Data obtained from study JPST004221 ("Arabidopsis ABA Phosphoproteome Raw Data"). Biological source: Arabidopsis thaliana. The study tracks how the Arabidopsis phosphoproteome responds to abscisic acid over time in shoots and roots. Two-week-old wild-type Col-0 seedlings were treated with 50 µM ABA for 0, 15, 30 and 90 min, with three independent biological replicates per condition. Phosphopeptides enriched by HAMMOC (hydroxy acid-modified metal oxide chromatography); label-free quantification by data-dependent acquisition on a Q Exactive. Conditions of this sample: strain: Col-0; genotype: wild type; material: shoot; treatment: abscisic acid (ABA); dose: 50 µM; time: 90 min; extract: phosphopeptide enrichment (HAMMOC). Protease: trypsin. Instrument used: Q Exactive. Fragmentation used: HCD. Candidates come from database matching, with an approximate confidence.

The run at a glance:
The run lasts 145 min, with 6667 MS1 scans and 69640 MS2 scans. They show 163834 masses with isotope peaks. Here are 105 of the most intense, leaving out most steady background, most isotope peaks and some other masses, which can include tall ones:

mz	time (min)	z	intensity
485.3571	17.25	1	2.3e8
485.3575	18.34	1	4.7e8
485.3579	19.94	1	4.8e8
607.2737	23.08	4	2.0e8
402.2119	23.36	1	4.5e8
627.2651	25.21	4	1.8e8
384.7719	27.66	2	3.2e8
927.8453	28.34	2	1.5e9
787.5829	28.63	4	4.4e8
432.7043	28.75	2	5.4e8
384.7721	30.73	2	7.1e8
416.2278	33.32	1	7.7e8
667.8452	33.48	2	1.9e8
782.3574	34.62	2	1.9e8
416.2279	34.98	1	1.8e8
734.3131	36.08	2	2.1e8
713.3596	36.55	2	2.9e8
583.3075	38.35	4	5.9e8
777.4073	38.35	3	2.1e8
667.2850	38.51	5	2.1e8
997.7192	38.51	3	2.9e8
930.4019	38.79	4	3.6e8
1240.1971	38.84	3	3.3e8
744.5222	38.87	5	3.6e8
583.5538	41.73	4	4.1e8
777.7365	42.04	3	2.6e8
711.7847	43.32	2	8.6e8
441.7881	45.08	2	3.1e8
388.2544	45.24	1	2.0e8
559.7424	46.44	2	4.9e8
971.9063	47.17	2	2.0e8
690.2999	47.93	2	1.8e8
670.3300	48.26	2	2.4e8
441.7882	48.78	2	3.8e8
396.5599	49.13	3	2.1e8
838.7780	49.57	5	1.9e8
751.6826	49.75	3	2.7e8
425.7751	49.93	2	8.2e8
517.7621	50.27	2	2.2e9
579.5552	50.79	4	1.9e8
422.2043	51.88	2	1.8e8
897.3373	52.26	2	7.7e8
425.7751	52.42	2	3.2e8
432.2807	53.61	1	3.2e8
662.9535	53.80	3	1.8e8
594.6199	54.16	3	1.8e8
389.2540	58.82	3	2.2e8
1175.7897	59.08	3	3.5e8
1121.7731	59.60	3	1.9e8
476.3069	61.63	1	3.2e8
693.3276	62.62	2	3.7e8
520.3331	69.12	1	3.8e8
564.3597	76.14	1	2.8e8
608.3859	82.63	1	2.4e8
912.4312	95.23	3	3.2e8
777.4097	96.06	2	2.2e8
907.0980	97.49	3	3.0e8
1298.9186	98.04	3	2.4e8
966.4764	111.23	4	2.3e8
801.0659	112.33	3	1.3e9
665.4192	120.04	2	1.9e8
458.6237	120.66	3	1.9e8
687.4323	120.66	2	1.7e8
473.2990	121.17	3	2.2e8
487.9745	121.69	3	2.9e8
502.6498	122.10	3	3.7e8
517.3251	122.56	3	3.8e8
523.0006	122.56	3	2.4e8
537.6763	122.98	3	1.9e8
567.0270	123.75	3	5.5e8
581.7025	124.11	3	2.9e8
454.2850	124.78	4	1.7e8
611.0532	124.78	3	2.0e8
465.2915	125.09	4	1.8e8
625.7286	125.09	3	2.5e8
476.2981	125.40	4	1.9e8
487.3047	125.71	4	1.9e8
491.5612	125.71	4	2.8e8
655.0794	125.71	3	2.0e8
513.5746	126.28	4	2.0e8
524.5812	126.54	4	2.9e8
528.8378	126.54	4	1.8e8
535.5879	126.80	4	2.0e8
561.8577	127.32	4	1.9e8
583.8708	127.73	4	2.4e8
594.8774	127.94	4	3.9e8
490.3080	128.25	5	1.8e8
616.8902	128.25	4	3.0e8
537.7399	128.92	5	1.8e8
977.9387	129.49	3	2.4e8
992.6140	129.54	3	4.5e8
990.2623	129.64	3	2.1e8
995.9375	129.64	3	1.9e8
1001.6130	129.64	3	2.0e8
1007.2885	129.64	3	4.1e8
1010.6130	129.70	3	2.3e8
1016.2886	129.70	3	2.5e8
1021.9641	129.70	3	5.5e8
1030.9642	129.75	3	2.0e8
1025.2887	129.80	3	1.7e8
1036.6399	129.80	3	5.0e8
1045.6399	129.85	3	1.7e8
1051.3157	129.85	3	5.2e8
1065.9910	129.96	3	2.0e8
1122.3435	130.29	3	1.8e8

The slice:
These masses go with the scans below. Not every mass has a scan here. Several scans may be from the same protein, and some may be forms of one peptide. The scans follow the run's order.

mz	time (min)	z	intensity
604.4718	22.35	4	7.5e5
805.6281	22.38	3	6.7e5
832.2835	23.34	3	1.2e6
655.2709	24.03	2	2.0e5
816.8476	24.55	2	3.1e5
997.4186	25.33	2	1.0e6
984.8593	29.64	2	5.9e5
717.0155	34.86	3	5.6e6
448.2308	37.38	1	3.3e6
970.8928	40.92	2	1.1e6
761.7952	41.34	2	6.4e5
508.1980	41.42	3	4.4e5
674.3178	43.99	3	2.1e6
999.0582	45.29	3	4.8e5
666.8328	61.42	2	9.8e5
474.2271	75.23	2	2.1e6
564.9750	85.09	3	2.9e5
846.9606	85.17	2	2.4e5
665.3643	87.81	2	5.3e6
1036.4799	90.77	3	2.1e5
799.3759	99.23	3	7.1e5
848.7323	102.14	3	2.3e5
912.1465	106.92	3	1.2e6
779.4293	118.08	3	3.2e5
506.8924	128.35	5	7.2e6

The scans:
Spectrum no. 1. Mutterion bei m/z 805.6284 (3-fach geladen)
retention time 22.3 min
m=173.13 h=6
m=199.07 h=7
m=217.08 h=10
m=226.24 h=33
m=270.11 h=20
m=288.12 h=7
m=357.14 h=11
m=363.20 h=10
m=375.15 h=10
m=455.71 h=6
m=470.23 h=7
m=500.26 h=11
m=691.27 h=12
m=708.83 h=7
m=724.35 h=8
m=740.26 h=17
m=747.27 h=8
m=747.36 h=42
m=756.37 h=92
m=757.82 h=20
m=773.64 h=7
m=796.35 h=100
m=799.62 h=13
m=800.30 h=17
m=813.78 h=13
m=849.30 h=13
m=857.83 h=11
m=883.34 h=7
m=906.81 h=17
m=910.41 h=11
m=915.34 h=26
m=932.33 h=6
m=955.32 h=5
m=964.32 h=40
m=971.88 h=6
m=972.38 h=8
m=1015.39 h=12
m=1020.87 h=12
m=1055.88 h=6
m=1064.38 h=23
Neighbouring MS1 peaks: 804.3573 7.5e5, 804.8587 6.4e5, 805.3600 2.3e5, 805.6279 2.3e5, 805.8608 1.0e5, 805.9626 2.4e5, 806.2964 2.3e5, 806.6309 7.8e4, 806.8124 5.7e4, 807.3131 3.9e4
Proposed peptide: ASESLDDAM(ox)GDS(ph)DDGESHHTSR - 99%
Protein: Protein ENHANCER OF LHP1 1 (EOL1, F4JF14)
Peak labels: internal-SE-H2O at 199.07 | internal-SE at 217.08 | b3-H2O at 270.11 | b3 at 288.12 | b4-H2O at 357.14 | y3 at 363.20 | b4 at 375.15 | y8^2+ at 455.71 | b5-H2O at 470.23 | y4 at 500.26 | y13-H3PO4^2+ at 691.27 | y6 at 724.35 | y13^2+ at 740.26 | prec-H2O^3+ at 799.62 | y15-H3PO4^2+ at 800.30 | y14^2+ at 813.78 | y15^2+ at 849.30 | y16-H3PO4^2+ at 857.83 | y16^2+ at 906.81 | y8 at 910.41 | y17-H3PO4^2+ at 915.34 | y17-CH4SO^2+ at 932.33 | y17-H2O^2+ at 955.32 | y17^2+ at 964.32 | y18-H3PO4^2+ at 971.88 | y18-H3PO4^2+ 13C at 972.38 | y19-H3PO4^2+ at 1015.39 | y18^2+ at 1020.87 | y19^2+ at 1064.38

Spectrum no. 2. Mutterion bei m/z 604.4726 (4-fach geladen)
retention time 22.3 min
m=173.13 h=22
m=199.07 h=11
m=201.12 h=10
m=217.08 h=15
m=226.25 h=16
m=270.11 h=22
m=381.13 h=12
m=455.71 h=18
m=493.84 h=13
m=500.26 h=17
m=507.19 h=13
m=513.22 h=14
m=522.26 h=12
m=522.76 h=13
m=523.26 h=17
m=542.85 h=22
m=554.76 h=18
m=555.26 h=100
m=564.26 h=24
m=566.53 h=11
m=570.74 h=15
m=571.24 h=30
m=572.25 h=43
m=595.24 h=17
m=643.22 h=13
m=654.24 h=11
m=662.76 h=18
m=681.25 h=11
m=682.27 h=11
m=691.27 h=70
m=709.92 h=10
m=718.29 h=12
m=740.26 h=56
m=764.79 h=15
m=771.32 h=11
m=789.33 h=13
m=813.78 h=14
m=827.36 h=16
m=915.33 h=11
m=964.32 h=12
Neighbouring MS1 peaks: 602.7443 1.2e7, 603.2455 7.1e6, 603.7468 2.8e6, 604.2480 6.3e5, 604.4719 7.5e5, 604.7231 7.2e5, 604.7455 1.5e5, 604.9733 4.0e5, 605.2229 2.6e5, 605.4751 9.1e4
The same neutral mass as scan 1, at another charge and at about the same time. The peaks in common include scan 1's y4, y8^2+, y13^2+, y14^2+ and y17^2+.
Proposed peptide: ASESLDDAM(ox)GDS(ph)DDGESHHTSR - 99%
Protein: Protein ENHANCER OF LHP1 1 (EOL1, F4JF14)
Peak labels: internal-SL-CO at 173.13 | internal-SE-H2O at 199.07 | internal-SL at 201.12 | internal-SE at 217.08 | b3-H2O at 270.11 | y8^2+ at 455.71 | y13^3+ at 493.84 | y4 at 500.26 | y9^2+ at 513.22 | y14^3+ at 542.85 | y15^3+ at 566.53 | y10^2+ at 570.74 | y17^3+ at 643.22 | y11^2+ at 654.24 | y12-H3PO4^2+ at 662.76 | y13-H3PO4^2+ at 691.27 | y19^3+ at 709.92 | b7 at 718.29 | y13^2+ at 740.26 | y14-H3PO4^2+ at 764.79 | b8-H2O at 771.32 | b8 at 789.33 | y14^2+ at 813.78 | y17-H3PO4^2+ at 915.33 | y17^2+ at 964.32

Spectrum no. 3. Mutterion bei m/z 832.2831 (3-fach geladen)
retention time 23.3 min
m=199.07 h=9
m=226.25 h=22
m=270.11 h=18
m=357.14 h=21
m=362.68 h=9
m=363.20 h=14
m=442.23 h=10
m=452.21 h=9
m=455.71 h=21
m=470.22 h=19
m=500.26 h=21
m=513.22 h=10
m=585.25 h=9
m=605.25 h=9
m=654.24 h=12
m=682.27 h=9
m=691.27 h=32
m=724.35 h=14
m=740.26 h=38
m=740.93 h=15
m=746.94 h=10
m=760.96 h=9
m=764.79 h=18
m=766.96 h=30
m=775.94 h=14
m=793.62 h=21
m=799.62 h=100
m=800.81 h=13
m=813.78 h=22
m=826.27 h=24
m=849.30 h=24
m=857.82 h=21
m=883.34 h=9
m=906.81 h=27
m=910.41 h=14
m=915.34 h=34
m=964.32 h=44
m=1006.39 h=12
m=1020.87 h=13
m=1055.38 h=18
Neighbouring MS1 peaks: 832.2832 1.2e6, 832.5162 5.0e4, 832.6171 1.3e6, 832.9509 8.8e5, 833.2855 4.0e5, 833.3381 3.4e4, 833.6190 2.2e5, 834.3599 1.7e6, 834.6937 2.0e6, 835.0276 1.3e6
Compared with scan 1, the neutral mass is about 79.96 Da heavier. The peaks in common include that scan's y8, y8^2+, y13^2+, y14^2+, y15^2+, y16^2+, y17^2+ and y18^2+.
Proposed peptide: ASES(ph)LDDAM(ox)GDS(ph)DDGESHHTSR - 75% / AS(ph)ESLDDAM(ox)GDS(ph)DDGESHHTSR - 20%
Protein: Protein ENHANCER OF LHP1 1 (EOL1, F4JF14)
Peak labels (best match): b3-H2O at 270.11 | b4-H3PO4 at 357.14 | y6^2+ at 362.68 | y3 at 363.20 | y8^2+ at 455.71 | b5-H3PO4 at 470.22 | y4 at 500.26 | y9^2+ at 513.22 | b6-H3PO4 at 585.25 | y11-H3PO4^2+ at 605.25 | y11^2+ at 654.24 | y13-H3PO4^2+ at 691.27 | y6 at 724.35 | y13^2+ at 740.26 | y14-H3PO4^2+ at 764.79 | prec-H3PO4^3+ at 799.62 | y14^2+ at 813.78 | prec-H2O^3+ at 826.27 | y15^2+ at 849.30 | y16-H3PO4^2+ at 857.82 | y16^2+ at 906.81 | y8 at 910.41 | y17-H3PO4^2+ at 915.34 | y17^2+ at 964.32 | y18^2+ at 1020.87 | y19-H3PO4^2+ at 1055.38

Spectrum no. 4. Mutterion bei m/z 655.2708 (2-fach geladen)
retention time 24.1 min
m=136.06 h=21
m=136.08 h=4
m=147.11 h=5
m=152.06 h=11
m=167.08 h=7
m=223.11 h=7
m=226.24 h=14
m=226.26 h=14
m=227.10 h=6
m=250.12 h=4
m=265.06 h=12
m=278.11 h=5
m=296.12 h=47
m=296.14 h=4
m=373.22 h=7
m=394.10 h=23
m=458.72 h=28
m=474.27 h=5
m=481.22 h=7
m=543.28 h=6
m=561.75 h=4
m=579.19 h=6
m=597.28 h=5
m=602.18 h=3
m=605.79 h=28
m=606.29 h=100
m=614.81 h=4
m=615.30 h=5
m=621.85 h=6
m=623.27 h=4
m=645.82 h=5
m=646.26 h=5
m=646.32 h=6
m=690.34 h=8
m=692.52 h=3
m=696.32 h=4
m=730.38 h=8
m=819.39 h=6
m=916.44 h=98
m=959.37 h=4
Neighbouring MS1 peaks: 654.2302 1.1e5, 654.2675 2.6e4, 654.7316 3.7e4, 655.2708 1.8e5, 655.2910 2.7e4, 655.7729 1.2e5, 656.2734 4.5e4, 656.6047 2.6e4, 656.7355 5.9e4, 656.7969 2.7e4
Proposed peptide: S(ph)PEPESETPTR - 99%
Protein: Zinc-finger homeodomain protein 9 (ZHD9, Q9LHF0) (or a close relative)
Peak labels: b2-H3PO4 at 167.08 | internal-PE at 227.10 | b2 at 265.06 | b3-H3PO4 at 296.12 | y3 at 373.22 | b3 at 394.10 | y8^2+ at 458.72 | y4 at 474.27 | prec-H2O^2+ at 646.26 | y6 at 690.34 | y7 at 819.39 | y8 at 916.44

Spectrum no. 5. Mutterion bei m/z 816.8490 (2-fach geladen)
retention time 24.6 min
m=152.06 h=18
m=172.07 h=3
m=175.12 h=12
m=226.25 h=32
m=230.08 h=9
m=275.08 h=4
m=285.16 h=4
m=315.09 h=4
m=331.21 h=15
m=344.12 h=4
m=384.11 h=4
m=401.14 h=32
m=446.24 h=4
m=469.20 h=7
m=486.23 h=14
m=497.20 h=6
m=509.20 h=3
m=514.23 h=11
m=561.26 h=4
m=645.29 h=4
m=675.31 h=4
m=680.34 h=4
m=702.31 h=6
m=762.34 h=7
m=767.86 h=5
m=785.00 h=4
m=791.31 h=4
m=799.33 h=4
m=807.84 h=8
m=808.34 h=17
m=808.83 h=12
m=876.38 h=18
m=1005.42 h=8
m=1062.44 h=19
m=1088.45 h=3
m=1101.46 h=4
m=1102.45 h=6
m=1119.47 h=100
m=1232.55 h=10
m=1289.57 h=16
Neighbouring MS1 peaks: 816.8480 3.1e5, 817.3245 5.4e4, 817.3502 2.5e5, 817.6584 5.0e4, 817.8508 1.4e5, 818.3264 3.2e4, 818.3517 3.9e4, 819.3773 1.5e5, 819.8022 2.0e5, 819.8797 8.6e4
Proposed peptide: NDNGIGGENSNDDGVR - 99%
Protein: Zinc-finger homeodomain protein 9 (ZHD9, Q9LHF0)
Peak labels: internal-NG at 172.07 | y1 at 175.12 | b2 at 230.08 | internal-NGI at 285.16 | y3 at 331.21 | b3 at 344.12 | b4-NH3 at 384.11 | b4 at 401.14 | y4 at 446.24 | a5 at 486.23 | b5-NH3 at 497.20 | b5 at 514.23 | y5 at 561.26 | y13^2+ at 645.29 | y6 at 675.31 | y14^2+ at 702.31 | y7 at 762.34 | prec-H2O^2+ at 807.84 | prec-NH3^2+ at 808.34 | y8 at 876.38 | y9 at 1005.42 | y10 at 1062.44 | y11-H2O at 1101.46 | y11 at 1119.47 | y12 at 1232.55 | y13 at 1289.57

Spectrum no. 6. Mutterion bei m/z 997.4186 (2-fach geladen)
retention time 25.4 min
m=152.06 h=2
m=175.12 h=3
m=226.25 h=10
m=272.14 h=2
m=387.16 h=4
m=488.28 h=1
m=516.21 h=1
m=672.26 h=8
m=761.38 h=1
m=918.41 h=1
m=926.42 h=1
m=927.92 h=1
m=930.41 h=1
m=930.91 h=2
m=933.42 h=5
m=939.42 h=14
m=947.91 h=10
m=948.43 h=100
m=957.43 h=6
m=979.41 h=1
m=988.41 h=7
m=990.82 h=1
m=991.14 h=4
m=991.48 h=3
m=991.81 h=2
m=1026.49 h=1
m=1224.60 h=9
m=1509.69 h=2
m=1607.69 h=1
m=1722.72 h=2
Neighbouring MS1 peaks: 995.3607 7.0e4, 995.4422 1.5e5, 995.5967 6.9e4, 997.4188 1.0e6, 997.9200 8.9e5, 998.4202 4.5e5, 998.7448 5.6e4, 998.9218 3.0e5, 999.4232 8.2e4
Proposed peptide: RDDESS(ph)PTHQGSELAER - 85% / RDDES(ph)SPTHQGSELAER - 10%
Protein: non-specific serine/threonine protein kinase (At2g31010, A0A178VVL1)
Peak labels (best match): y1 at 175.12 | b2 at 272.14 | b3 at 387.16 | y4 at 488.28 | b4 at 516.21 | b6-H3PO4 at 672.26 | y7 at 761.38 | prec-H3PO4^2+ at 948.43 | prec-H2O^2+ at 988.41 | y9 at 1026.49 | y11 at 1224.60 | y14-H3PO4 at 1509.69

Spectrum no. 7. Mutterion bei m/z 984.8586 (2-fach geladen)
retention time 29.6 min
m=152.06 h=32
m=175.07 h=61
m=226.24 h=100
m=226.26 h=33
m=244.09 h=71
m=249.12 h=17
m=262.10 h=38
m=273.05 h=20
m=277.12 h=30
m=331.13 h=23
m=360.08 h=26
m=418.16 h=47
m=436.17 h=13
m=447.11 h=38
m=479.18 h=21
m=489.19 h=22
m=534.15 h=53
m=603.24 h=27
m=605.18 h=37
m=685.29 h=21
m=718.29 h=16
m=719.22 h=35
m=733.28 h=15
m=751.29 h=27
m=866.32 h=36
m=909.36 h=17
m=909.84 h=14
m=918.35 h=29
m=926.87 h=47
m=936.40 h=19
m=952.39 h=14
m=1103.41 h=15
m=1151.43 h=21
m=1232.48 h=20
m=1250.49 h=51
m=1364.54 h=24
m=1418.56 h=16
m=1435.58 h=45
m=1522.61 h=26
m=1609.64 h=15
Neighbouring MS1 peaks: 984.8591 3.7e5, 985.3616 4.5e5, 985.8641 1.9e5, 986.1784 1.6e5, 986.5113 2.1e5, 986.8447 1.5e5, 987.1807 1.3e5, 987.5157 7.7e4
Proposed peptide: FESDSGGADGGGNVNASSSS(ph)S - 95%
Protein: Zinc-finger homeodomain protein 9 (ZHD9, Q9LHF0)
Peak labels: y2-H3PO4 at 175.07 | internal-GAD at 244.09 | a2 at 249.12 | y3-H3PO4 at 262.10 | y2 at 273.05 | b2 at 277.12 | y3 at 360.08 | y5-H3PO4 at 436.17 | y4 at 447.11 | b4 at 479.18 | y5 at 534.15 | y6 at 605.18 | y7 at 719.22 | b8-H2O at 733.28 | b8 at 751.29 | b9 at 866.32 | y12 at 1103.41 | b13 at 1151.43 | b14-H2O at 1232.48 | b14 at 1250.49 | b15 at 1364.54 | b16 at 1435.58 | b17 at 1522.61 | b18 at 1609.64

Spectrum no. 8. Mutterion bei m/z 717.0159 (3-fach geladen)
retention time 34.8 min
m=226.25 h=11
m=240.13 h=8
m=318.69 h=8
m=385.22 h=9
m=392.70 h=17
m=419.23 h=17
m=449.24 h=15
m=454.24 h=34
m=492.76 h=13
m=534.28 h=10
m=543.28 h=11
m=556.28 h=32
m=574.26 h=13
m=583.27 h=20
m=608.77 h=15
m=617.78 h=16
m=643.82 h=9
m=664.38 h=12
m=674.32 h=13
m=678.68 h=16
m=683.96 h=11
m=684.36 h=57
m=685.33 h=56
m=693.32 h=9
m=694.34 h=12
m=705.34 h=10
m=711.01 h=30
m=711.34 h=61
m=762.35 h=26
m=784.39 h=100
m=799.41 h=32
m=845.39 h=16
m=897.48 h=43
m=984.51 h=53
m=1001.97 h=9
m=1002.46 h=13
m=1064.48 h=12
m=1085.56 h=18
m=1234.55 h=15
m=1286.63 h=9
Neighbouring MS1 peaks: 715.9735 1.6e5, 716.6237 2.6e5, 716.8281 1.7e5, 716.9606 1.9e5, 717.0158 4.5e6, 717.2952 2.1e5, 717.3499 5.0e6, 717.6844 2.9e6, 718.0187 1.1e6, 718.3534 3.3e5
Proposed peptide: KQQS(ph)PITSNTSIVEHNSAK - 99%
Protein: Uncharacterized protein (AXX17_At1g22900, A0A178W701)
Peak labels: b2-NH3 at 240.13 | b3 at 385.22 | y7^2+ at 392.70 | y4 at 419.23 | y8^2+ at 449.24 | b4-H3PO4 at 454.24 | y9^2+ at 492.76 | b10-H3PO4^2+ at 534.28 | y10^2+ at 543.28 | y5 at 556.28 | b10-H2O^2+ at 574.26 | b10^2+ at 583.27 | b11-H2O^2+ at 617.78 | y12^2+ at 643.82 | b6-H3PO4 at 664.38 | b12-H2O^2+ at 674.32 | prec-H3PO4^3+ at 684.36 | y6 at 685.33 | y13^2+ at 694.34 | prec-H2O^3+ at 711.01 | prec-NH3^3+ at 711.34 | b6 at 762.35 | y7 at 784.39 | y15^2+ at 799.41 | b7-H2O at 845.39 | y8 at 897.48 | y9 at 984.51 | b18^2+ at 1001.97 | y18-NH3^2+ at 1002.46 | b9 at 1064.48 | y10 at 1085.56 | b11-H2O at 1234.55 | y12 at 1286.63

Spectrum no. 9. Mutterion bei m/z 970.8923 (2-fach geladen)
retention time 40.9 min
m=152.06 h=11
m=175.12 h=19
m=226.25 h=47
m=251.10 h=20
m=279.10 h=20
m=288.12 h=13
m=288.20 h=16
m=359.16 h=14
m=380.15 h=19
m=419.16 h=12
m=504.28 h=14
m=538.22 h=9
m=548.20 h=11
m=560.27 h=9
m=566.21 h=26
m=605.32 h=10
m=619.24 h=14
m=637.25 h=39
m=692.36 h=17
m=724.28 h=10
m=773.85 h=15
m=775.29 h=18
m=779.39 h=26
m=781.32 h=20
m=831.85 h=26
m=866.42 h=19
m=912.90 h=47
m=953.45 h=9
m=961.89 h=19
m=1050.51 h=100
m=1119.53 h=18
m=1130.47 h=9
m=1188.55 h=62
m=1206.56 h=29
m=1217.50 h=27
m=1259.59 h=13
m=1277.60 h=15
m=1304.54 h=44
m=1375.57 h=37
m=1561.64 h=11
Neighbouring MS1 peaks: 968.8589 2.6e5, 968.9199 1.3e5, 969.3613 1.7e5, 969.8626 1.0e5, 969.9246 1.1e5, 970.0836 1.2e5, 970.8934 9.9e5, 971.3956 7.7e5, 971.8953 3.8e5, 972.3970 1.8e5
Proposed peptide: DYTGEASS(ph)PSSSSTSEIR - 99%
Protein: non-specific serine/threonine protein kinase (At2g31010, A0A178VVL1)
Peak labels: y1 at 175.12 | a2 at 251.10 | b2 at 279.10 | internal-TGE at 288.12 | y2 at 288.20 | internal-TGEA at 359.16 | b3 at 380.15 | b4-H2O at 419.16 | y4 at 504.28 | a5 at 538.22 | b5-H2O at 548.20 | y11-H3PO4^2+ at 560.27 | b5 at 566.21 | y5 at 605.32 | b6-H2O at 619.24 | b6 at 637.25 | y6 at 692.36 | b7 at 724.28 | y7 at 779.39 | y15^2+ at 781.32 | y16^2+ at 831.85 | y8 at 866.42 | y9 at 953.45 | prec-H2O^2+ at 961.89 | y10 at 1050.51 | y11-H3PO4 at 1119.53 | y12-H3PO4 at 1206.56 | y11 at 1217.50 | y13-H3PO4 at 1277.60 | y12 at 1304.54 | y13 at 1375.57 | y15 at 1561.64

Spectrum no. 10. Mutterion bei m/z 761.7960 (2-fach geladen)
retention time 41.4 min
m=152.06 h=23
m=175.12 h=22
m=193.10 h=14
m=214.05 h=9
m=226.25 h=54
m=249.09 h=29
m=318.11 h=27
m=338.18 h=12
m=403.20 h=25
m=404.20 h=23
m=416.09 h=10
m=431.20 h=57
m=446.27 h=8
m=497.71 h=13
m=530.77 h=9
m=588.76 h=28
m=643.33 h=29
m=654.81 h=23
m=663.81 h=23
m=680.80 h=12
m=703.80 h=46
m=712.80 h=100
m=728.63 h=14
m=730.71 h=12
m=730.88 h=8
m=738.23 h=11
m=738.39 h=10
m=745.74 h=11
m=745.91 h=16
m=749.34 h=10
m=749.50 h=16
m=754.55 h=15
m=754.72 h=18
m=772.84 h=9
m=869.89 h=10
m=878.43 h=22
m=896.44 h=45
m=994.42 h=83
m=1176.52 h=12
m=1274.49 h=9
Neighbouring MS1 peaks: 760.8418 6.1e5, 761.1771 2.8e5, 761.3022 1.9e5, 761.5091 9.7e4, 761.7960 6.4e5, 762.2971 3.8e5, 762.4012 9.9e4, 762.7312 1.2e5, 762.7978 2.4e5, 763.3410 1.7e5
Proposed peptide: TM(ox)S(ph)LPSS(ph)PHAYR - 90% / TM(ox)S(ph)LPS(ph)SPHAYR - 5%
Protein: non-specific serine/threonine protein kinase (At2g31010, A0A178VVL1)
Peak labels (best match): y1 at 175.12 | b2 at 249.09 | b3-H3PO4 at 318.11 | y2 at 338.18 | b3 at 416.09 | b4-H3PO4 at 431.20 | y8^2+ at 497.71 | y10-H3PO4^2+ at 588.76 | y5 at 643.33 | prec-H3PO4^2+ at 712.80 | y8-H3PO4 at 896.44 | y8 at 994.42 | y10-H3PO4 at 1176.52 | y10 at 1274.49

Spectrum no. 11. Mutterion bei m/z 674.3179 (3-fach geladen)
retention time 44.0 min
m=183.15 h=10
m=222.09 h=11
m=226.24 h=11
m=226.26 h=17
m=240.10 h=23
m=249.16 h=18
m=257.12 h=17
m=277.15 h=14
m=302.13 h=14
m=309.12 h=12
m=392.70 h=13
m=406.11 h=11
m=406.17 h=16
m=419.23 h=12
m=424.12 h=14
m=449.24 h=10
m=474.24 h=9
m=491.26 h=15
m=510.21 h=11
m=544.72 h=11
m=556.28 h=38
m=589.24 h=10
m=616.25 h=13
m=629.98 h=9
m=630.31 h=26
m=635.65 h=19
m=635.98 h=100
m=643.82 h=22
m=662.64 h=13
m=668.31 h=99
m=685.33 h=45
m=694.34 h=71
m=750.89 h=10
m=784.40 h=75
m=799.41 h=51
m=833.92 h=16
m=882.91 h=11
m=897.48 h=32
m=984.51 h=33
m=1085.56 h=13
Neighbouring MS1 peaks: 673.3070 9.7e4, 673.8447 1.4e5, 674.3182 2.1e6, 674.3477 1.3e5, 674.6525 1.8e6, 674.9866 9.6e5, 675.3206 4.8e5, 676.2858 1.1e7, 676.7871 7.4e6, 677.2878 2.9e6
Compared with scan 8, this peptide measures about 128.09 Da lighter. Shared peaks include that scan's y7^2+, y8, y8^2+, y9, y10, y12^2+, y13^2+ and y15^2+. Shifted by that mass: scan 8's b3 to 257.12 (b2 here).
Proposed peptide: QQS(ph)PITSNTSIVEHNSAK - 99%
Protein: Uncharacterized protein (AXX17_At1g22900, A0A178W701)
Peak labels: b2-NH3 at 240.10 | b2 at 257.12 | y7^2+ at 392.70 | b3-H2O at 406.11 | y4 at 419.23 | b3 at 424.12 | y8^2+ at 449.24 | y5 at 556.28 | b5-H2O at 616.25 | y12^2+ at 643.82 | prec-H2O^3+ at 668.31 | y6 at 685.33 | y13^2+ at 694.34 | y14^2+ at 750.89 | y7 at 784.40 | y15^2+ at 799.41 | y16-H3PO4^2+ at 833.92 | y16^2+ at 882.91 | y8 at 897.48 | y9 at 984.51 | y10 at 1085.56

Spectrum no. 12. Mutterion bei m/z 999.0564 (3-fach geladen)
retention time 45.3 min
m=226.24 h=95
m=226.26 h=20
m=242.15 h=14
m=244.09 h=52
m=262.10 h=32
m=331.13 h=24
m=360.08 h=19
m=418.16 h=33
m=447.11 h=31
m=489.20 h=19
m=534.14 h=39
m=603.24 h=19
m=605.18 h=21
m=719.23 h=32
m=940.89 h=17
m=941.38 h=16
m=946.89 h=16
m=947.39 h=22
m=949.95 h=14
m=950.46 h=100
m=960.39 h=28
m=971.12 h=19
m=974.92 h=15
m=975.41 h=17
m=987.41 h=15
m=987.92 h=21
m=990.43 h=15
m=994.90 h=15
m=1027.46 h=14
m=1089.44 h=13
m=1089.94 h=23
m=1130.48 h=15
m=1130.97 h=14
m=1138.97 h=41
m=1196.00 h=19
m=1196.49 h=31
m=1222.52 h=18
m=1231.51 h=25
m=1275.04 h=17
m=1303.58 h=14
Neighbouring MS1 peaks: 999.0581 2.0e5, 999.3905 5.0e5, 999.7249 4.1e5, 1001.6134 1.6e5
Against scan 7, the neutral mass is about 1026.44 Da heavier. Shared peaks include that scan's y3, y4, y5, y6 and y7. Moved by the same mass: that scan's b2 to 1303.58 (b14 here).
Proposed peptide: GLANDGDGGGGRFESDSGGADGGGNVNASSSSS(ph) - 65% / GLANDGDGGGGRFESDSGGADGGGNVNASSS(ph)SS - 10% / GLANDGDGGGGRFESDSGGADGGGNVNASSSS(ph)S - 10%
Protein: Zinc-finger homeodomain protein 9 (ZHD9, Q9LHF0)
Peak labels (best match): b3 at 242.15 | internal-GAD at 244.09 | y3-H3PO4 at 262.10 | y3 at 360.08 | y4 at 447.11 | y5 at 534.14 | y6 at 605.18 | y7 at 719.23 | b21^2+ at 946.89 | b21^2+ 13C at 947.39 | b22^2+ at 975.41 | b23-H2O^2+ at 994.90 | b12 at 1027.46 | b25^2+ at 1089.44 | b25^2+ 13C at 1089.94 | b26^2+ at 1138.97 | b27^2+ at 1196.00 | b27^2+ 13C at 1196.49 | b28-H2O^2+ at 1222.52 | b28^2+ at 1231.51 | b29^2+ at 1275.04 | b14 at 1303.58

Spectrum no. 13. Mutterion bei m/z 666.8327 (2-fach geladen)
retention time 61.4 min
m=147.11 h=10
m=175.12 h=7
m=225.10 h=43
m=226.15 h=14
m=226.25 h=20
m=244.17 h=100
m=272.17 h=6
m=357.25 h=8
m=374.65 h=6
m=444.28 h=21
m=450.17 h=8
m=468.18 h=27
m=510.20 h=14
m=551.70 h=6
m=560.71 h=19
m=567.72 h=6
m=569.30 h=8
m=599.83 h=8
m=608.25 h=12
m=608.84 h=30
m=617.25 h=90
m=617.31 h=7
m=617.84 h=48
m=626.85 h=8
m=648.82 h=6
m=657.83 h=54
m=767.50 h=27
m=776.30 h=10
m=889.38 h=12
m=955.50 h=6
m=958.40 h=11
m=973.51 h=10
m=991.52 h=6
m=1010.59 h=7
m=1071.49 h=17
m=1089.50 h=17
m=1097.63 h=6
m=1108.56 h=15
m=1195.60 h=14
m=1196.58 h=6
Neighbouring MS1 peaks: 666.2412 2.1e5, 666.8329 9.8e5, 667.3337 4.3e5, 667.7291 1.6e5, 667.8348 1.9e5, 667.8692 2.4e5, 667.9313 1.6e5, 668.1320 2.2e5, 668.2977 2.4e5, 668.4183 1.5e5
Proposed peptide: HSSSS(ph)PIISLPK - 80% / HSSS(ph)SPIISLPK - 15% / HSS(ph)SSPIISLPK - 5%
Protein: Uncharacterized protein (AXX17_At1g22900, A0A178W701)
Peak labels (best match): y1 at 147.11 | b2 at 225.10 | y2-H2O at 226.15 | y2 at 244.17 | y3 at 357.25 | y4 at 444.28 | b5-H3PO4 at 468.18 | prec-H3PO4^2+ at 617.84 | prec-H2O^2+ at 657.83 | y7 at 767.50 | b7 at 776.30 | b8 at 889.38 | b9-H2O at 958.40 | b10-H3PO4 at 991.52 | y10-H3PO4 at 1010.59 | b10-H2O at 1071.49 | b10 at 1089.50 | y11-H3PO4 at 1097.63 | y10 at 1108.56 | y11 at 1195.60

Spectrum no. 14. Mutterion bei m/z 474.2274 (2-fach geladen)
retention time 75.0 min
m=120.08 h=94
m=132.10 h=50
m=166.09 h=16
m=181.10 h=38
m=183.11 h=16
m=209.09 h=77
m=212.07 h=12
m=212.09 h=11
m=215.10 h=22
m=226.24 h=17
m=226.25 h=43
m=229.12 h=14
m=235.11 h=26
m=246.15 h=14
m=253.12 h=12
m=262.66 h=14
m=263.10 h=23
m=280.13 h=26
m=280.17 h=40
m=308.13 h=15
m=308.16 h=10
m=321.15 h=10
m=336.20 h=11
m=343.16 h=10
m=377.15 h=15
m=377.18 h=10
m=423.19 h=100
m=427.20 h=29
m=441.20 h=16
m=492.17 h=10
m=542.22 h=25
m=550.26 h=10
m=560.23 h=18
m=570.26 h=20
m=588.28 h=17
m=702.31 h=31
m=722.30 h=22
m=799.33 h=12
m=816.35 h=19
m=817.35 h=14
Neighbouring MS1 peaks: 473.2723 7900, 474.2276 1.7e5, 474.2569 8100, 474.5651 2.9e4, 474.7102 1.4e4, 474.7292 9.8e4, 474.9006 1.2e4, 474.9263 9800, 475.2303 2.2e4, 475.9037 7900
Proposed peptide: EPVDFNNL - 99%
Protein: ATP synthase subunit O, mitochondrial (At5g13450, Q96251)
Peak labels: immonium F at 120.08 | y1 at 132.10 | b2-H2O at 209.09 | internal-VD at 215.10 | y2-NH3 at 229.12 | internal-DF-CO at 235.11 | y2 at 246.15 | internal-DF at 263.10 | b3-H2O at 308.16 | y3-NH3 at 343.16 | internal-DFN at 377.15 | b4-H2O at 423.19 | b4 at 441.20 | b5-H2O at 570.26 | b6 at 702.31 | b7-NH3 at 799.33 | b7 at 816.35

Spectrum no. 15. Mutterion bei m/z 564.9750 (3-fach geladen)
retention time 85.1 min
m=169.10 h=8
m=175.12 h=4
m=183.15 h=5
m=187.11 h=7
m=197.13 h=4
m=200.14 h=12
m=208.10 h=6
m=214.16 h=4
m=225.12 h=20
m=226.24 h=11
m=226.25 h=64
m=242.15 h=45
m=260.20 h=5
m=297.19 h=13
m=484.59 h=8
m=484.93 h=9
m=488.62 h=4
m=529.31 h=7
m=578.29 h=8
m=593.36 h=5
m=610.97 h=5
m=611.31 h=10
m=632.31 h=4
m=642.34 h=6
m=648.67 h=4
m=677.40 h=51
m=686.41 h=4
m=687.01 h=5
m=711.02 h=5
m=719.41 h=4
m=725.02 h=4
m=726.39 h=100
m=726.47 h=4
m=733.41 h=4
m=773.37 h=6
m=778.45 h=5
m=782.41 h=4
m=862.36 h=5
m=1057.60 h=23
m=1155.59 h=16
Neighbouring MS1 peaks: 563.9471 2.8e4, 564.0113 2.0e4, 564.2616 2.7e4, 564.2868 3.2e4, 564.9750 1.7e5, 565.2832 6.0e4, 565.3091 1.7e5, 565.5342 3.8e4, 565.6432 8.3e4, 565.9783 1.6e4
Proposed peptide: IQPAKPIS(ph)FSNGIIK - 85%
Protein: Zinc-finger homeodomain protein 9 (ZHD9, Q9LHF0) (or a close relative)
Peak labels: internal-PA at 169.10 | internal-AK at 200.14 | a2 at 214.16 | b2-NH3 at 225.12 | b2 at 242.15 | y2 at 260.20 | internal-PAK at 297.19 | y13^3+ at 484.59 | y13^3+ 13C at 484.93 | y10-H3PO4^2+ at 529.31 | y10^2+ at 578.29 | y11-H3PO4^2+ at 593.36 | b11^2+ at 632.31 | y11^2+ at 642.34 | y13-H3PO4^2+ at 677.40 | y13^2+ at 726.39 | y7 at 778.45 | y10-H3PO4 at 1057.60 | y10 at 1155.59

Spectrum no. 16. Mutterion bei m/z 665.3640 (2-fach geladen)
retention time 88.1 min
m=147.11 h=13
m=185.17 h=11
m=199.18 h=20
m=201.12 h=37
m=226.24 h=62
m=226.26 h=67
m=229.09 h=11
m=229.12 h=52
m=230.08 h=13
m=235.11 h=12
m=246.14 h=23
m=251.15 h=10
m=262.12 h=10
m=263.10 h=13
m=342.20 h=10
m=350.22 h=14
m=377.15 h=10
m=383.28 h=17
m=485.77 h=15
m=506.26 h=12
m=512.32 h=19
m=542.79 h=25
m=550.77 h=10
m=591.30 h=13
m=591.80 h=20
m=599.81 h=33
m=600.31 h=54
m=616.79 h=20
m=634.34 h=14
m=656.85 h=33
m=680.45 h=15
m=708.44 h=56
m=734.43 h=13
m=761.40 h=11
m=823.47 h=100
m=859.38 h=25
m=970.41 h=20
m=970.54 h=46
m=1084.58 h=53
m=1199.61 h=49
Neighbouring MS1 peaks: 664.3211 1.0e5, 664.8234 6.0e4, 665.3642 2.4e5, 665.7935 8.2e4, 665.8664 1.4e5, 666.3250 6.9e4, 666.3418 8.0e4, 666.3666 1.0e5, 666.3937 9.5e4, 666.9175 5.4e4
Against scan 14, this peptide measures about 382.27 Da heavier. Recurring here: scan 14's y2. Shifted by that mass: scan 14's b4 to 823.47 (b7 here), b6 to 1084.58 (b9 here).
Proposed peptide: LLREPVDFNNL - 99%
Protein: ATP synthase subunit O, mitochondrial (At5g13450, Q96251)
Peak labels: a2 at 199.18 | internal-NN at 229.09 | y2-NH3 at 229.12 | internal-DF-CO at 235.11 | y2 at 246.14 | internal-FN at 262.12 | internal-DF at 263.10 | internal-DFN at 377.15 | b3 at 383.28 | b8^2+ at 485.77 | b4 at 512.32 | b9^2+ at 542.79 | b10-NH3^2+ at 591.30 | b10^2+ at 599.81 | y10-NH3^2+ at 600.31 | prec-NH3^2+ at 656.85 | a6 at 680.45 | b6 at 708.44 | b7 at 823.47 | b8 at 970.54 | b9 at 1084.58 | y10-NH3 at 1199.61

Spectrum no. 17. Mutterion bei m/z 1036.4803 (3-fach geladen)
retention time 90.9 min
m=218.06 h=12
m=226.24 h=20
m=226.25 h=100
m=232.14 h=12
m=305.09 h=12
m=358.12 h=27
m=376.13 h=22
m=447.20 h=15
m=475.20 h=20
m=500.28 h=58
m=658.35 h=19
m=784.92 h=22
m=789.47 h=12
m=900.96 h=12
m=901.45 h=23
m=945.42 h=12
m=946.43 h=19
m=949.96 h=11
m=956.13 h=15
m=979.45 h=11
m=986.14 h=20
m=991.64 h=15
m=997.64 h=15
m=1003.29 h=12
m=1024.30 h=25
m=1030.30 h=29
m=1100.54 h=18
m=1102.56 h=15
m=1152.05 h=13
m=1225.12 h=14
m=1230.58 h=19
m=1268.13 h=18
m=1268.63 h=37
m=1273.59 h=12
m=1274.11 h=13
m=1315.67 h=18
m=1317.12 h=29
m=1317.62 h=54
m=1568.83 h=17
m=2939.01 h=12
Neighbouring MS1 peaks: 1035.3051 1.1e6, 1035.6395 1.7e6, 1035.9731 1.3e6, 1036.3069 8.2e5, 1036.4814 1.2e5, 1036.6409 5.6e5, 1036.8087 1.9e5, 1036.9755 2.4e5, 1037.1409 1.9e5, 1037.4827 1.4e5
Proposed peptide: GC(cam)SAVSSSATTTVYS(ph)PGVSSHTNPIFTVGR - 90%
Protein: WRKY transcription factor 22 (WRKY22, O04609)
Peak labels: b2 at 218.06 | y2 at 232.14 | b3 at 305.09 | b4-H2O at 358.12 | b4 at 376.13 | a5 at 447.20 | b5 at 475.20 | y12^2+ at 658.35 | y15^2+ at 784.92 | y7 at 789.47 | y17-H3PO4^2+ at 900.96 | y17-H3PO4^2+ 13C at 901.45 | y17^2+ at 949.96 | y20^2+ at 1100.54 | y25-H3PO4^2+ at 1268.13 | y25-H3PO4^2+ 13C at 1268.63 | y24^2+ at 1273.59 | y12 at 1315.67 | y25^2+ at 1317.12 | y25^2+ 13C at 1317.62 | y15 at 1568.83

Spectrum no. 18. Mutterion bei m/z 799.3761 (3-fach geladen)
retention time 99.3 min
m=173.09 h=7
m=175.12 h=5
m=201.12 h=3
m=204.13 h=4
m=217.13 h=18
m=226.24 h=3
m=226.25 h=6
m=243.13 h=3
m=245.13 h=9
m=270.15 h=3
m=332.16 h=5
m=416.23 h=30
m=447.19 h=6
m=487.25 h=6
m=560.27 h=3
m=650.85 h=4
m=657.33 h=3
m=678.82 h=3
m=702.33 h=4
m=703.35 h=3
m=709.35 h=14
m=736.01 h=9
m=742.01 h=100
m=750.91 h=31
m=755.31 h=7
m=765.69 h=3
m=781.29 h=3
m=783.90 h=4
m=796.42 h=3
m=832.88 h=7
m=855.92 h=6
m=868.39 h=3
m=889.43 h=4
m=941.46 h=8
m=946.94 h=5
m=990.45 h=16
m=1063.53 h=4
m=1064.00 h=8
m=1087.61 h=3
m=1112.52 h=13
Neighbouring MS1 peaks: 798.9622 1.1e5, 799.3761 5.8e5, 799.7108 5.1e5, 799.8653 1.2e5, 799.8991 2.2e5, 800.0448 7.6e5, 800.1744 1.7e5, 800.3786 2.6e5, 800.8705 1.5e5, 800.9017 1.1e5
Proposed peptide: TAPFSDLNFAAAANHLS(ph)ATPGSR - 55% / TAPFSDLNFAAAANHLSAT(ph)PGSR - 45%
Protein: Zinc-finger homeodomain protein 9 (ZHD9, Q9LHF0)
Peak labels (best match): b2 at 173.09 | y1 at 175.12 | y2-NH3 at 245.13 | b3 at 270.15 | internal-PFS at 332.16 | y4 at 416.23 | internal-PFSD at 447.19 | internal-PFSDL at 560.27 | y7-H3PO4 at 657.33 | y14^2+ at 702.33 | y21^3+ at 742.01 | y7 at 755.31 | y22^3+ at 765.69 | y16-H3PO4^2+ at 783.90 | y16^2+ at 832.88 | b17-H3PO4^2+ at 855.92 | y8 at 868.39 | y17^2+ at 889.43 | y19-H3PO4^2+ at 941.46 | y18^2+ at 946.94 | y19^2+ at 990.45 | y21-H3PO4^2+ at 1063.53 | y20^2+ at 1064.00 | y21^2+ at 1112.52

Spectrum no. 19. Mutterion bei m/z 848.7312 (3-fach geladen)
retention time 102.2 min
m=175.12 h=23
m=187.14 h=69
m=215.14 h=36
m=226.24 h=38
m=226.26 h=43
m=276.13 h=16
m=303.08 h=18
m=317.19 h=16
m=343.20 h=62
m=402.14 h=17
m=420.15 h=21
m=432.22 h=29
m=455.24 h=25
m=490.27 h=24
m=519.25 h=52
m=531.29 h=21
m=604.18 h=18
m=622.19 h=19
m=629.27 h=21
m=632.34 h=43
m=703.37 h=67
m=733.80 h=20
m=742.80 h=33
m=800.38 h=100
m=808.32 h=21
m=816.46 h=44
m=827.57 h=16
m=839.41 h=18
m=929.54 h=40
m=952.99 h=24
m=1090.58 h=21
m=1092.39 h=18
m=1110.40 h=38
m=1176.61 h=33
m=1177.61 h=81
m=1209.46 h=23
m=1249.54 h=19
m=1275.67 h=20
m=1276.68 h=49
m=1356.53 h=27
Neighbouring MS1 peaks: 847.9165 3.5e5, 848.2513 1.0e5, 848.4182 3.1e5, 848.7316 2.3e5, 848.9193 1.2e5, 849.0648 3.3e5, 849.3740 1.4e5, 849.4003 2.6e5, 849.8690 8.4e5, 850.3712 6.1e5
Proposed peptide: S(ph)PNSSSPPPISSSYM(ox)LLALSGNNK - 55% / SPNSSS(ph)PPPISSSYM(ox)LLALSGNNK - 20% / SPNS(ph)SSPPPISSSYM(ox)LLALSGNNK - 10%
Protein: Zinc-finger homeodomain protein 9 (ZHD9, Q9LHF0)
Peak labels (best match): y4 at 432.22 | y5 at 519.25 | b6-H2O at 622.19 | y6 at 632.34 | y7 at 703.37 | y8 at 816.46 | y9 at 929.54 | y18^2+ at 952.99

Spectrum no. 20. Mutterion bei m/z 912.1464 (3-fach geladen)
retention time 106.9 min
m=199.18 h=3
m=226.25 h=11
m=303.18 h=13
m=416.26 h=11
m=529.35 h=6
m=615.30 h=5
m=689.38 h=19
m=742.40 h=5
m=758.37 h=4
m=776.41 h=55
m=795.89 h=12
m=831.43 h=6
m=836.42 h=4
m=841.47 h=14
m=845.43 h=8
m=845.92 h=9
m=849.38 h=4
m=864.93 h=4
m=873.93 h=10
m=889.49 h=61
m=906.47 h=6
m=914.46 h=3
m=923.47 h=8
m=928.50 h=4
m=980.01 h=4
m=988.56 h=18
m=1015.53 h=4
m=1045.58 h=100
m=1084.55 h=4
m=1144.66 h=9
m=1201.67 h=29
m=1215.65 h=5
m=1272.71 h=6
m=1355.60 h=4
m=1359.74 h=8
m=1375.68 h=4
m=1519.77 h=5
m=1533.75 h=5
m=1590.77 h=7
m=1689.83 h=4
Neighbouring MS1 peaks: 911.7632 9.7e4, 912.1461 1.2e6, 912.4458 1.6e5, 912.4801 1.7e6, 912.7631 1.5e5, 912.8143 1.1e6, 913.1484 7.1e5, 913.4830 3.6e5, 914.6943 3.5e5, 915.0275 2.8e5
Proposed peptide: ILKEEEVSSSLC(cam)SAGVGVISC(cam)IIQR - 99%
Protein: Acetyl-CoA carboxylase 1 (ACC1, Q38970)
Peak labels: a2 at 199.18 | y2 at 303.18 | y3 at 416.26 | y4 at 529.35 | y5 at 689.38 | b6 at 742.40 | b14-H2O^2+ at 758.37 | y6 at 776.41 | b15^2+ at 795.89 | b16-H2O^2+ at 836.42 | b7 at 841.47 | b16^2+ at 845.43 | b16^2+ 13C at 845.92 | b17-H2O^2+ at 864.93 | b17^2+ at 873.93 | y7 at 889.49 | prec-NH3^3+ at 906.47 | b18-H2O^2+ at 914.46 | b18^2+ at 923.47 | b8 at 928.50 | b19^2+ at 980.01 | y8 at 988.56 | b9 at 1015.53 | y9 at 1045.58 | b10-H2O at 1084.55 | y10 at 1144.66 | y11 at 1201.67 | b11 at 1215.65 | y12 at 1272.71 | y13 at 1359.74 | b12 at 1375.68 | y14 at 1519.77 | b14 at 1533.75 | b15 at 1590.77 | b16 at 1689.83

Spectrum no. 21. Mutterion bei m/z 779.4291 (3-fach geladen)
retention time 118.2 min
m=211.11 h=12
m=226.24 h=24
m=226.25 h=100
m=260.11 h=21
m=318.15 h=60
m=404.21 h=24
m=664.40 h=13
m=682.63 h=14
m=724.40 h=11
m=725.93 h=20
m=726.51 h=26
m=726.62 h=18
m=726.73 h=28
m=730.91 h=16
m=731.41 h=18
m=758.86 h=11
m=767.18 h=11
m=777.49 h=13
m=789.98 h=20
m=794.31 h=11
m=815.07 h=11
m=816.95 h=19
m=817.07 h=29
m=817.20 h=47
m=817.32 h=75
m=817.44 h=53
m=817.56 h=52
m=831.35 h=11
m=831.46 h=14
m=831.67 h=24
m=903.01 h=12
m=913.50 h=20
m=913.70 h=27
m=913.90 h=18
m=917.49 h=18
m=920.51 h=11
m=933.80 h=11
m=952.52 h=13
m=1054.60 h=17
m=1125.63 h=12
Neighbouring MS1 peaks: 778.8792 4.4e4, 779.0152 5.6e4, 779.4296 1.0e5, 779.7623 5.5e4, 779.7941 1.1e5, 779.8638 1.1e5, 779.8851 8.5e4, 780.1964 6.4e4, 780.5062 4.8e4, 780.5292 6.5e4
Proposed peptide: VPIALVGENGNFASW(kyn)LYIAAVK - 40%
Protein: ATP synthase subunit O, mitochondrial (At5g13450, Q96251), if the peptide is right
Peak labels: y6 at 664.40 | y7 at 777.49 | y9 at 1054.60 | y10 at 1125.63

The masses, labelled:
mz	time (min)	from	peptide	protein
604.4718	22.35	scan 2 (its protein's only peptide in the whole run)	ASESLDDAM(ox)GDS(ph)DDGESHHTSR	EOL1 (rests on one peptide)
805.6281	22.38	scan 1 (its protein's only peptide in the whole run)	ASESLDDAM(ox)GDS(ph)DDGESHHTSR	EOL1 (rests on one peptide)
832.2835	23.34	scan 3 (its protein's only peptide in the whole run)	ASES(ph)LDDAM(ox)GDS(ph)DDGESHHTSR (site uncertain)	EOL1 (rests on one peptide)
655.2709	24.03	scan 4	S(ph)PEPESETPTR	ZHD9 (or a close relative)
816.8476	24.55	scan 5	NDNGIGGENSNDDGVR	ZHD9
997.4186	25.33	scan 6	RDDESS(ph)PTHQGSELAER (site uncertain)	non-specific serine/threonine protein kinase (A0A178VVL1)
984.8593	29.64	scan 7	FESDSGGADGGGNVNASSSS(ph)S	ZHD9
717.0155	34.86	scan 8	KQQS(ph)PITSNTSIVEHNSAK	Uncharacterized protein (A0A178W701)
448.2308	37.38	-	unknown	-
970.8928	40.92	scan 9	DYTGEASS(ph)PSSSSTSEIR	non-specific serine/threonine protein kinase (A0A178VVL1)
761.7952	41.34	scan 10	TM(ox)S(ph)LPSS(ph)PHAYR (site uncertain)	non-specific serine/threonine protein kinase (A0A178VVL1)
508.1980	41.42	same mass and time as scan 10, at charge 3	TM(ox)S(ph)LPSS(ph)PHAYR (site uncertain)	non-specific serine/threonine protein kinase (A0A178VVL1)
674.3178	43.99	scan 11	QQS(ph)PITSNTSIVEHNSAK	Uncharacterized protein (A0A178W701)
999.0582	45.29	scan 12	GLANDGDGGGGRFESDSGGADGGGNVNASSSSS(ph) (site uncertain)	ZHD9
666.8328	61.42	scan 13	HSSSS(ph)PIISLPK (site uncertain)	Uncharacterized protein (A0A178W701)
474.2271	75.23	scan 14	EPVDFNNL	At5g13450
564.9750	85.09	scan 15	IQPAKPIS(ph)FSNGIIK	ZHD9 (or a close relative)
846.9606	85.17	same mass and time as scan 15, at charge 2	IQPAKPIS(ph)FSNGIIK	ZHD9 (or a close relative)
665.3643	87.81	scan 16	LLREPVDFNNL	At5g13450
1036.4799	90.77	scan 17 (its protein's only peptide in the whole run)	GC(cam)SAVSSSATTTVYS(ph)PGVSSHTNPIFTVGR	WRKY22 (rests on one peptide)
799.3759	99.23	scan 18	TAPFSDLNFAAAANHLS(ph)ATPGSR (site uncertain)	ZHD9
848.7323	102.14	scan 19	S(ph)PNSSSPPPISSSYM(ox)LLALSGNNK (site uncertain)	ZHD9
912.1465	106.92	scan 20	ILKEEEVSSSLC(cam)SAGVGVISC(cam)IIQR	ACC1
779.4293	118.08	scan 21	VPIALVGENGNFASW(kyn)LYIAAVK (only a guess)	At5g13450, if the peptide is right
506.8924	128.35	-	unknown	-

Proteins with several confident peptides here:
- Scans 4, 5, 7, 12, 15, 18 and 19: 7 peptides of Zinc-finger homeodomain protein 9 (ZHD9, Q9LHF0). These scans cover residues 13-38, 146-192 and 264-312 of its 312 residues. 2 of the peptides could also come from a close relative.
- Scans 6, 9 and 10: 3 peptides of non-specific serine/threonine protein kinase (At2g31010, A0A178VVL1). These scans cover residues 5-21, 383-400 and 463-474 of its 775 residues.
- Scans 8, 11 and 13: 3 peptides of Uncharacterized protein (AXX17_At1g22900, A0A178W701). These scans cover residues 46-57 and 130-148 of its 207 residues.
- Scans 14 and 16: 2 peptides of ATP synthase subunit O, mitochondrial (At5g13450, Q96251). These scans cover residues 228-238 of its 238 residues. Scan 21 may belong here too.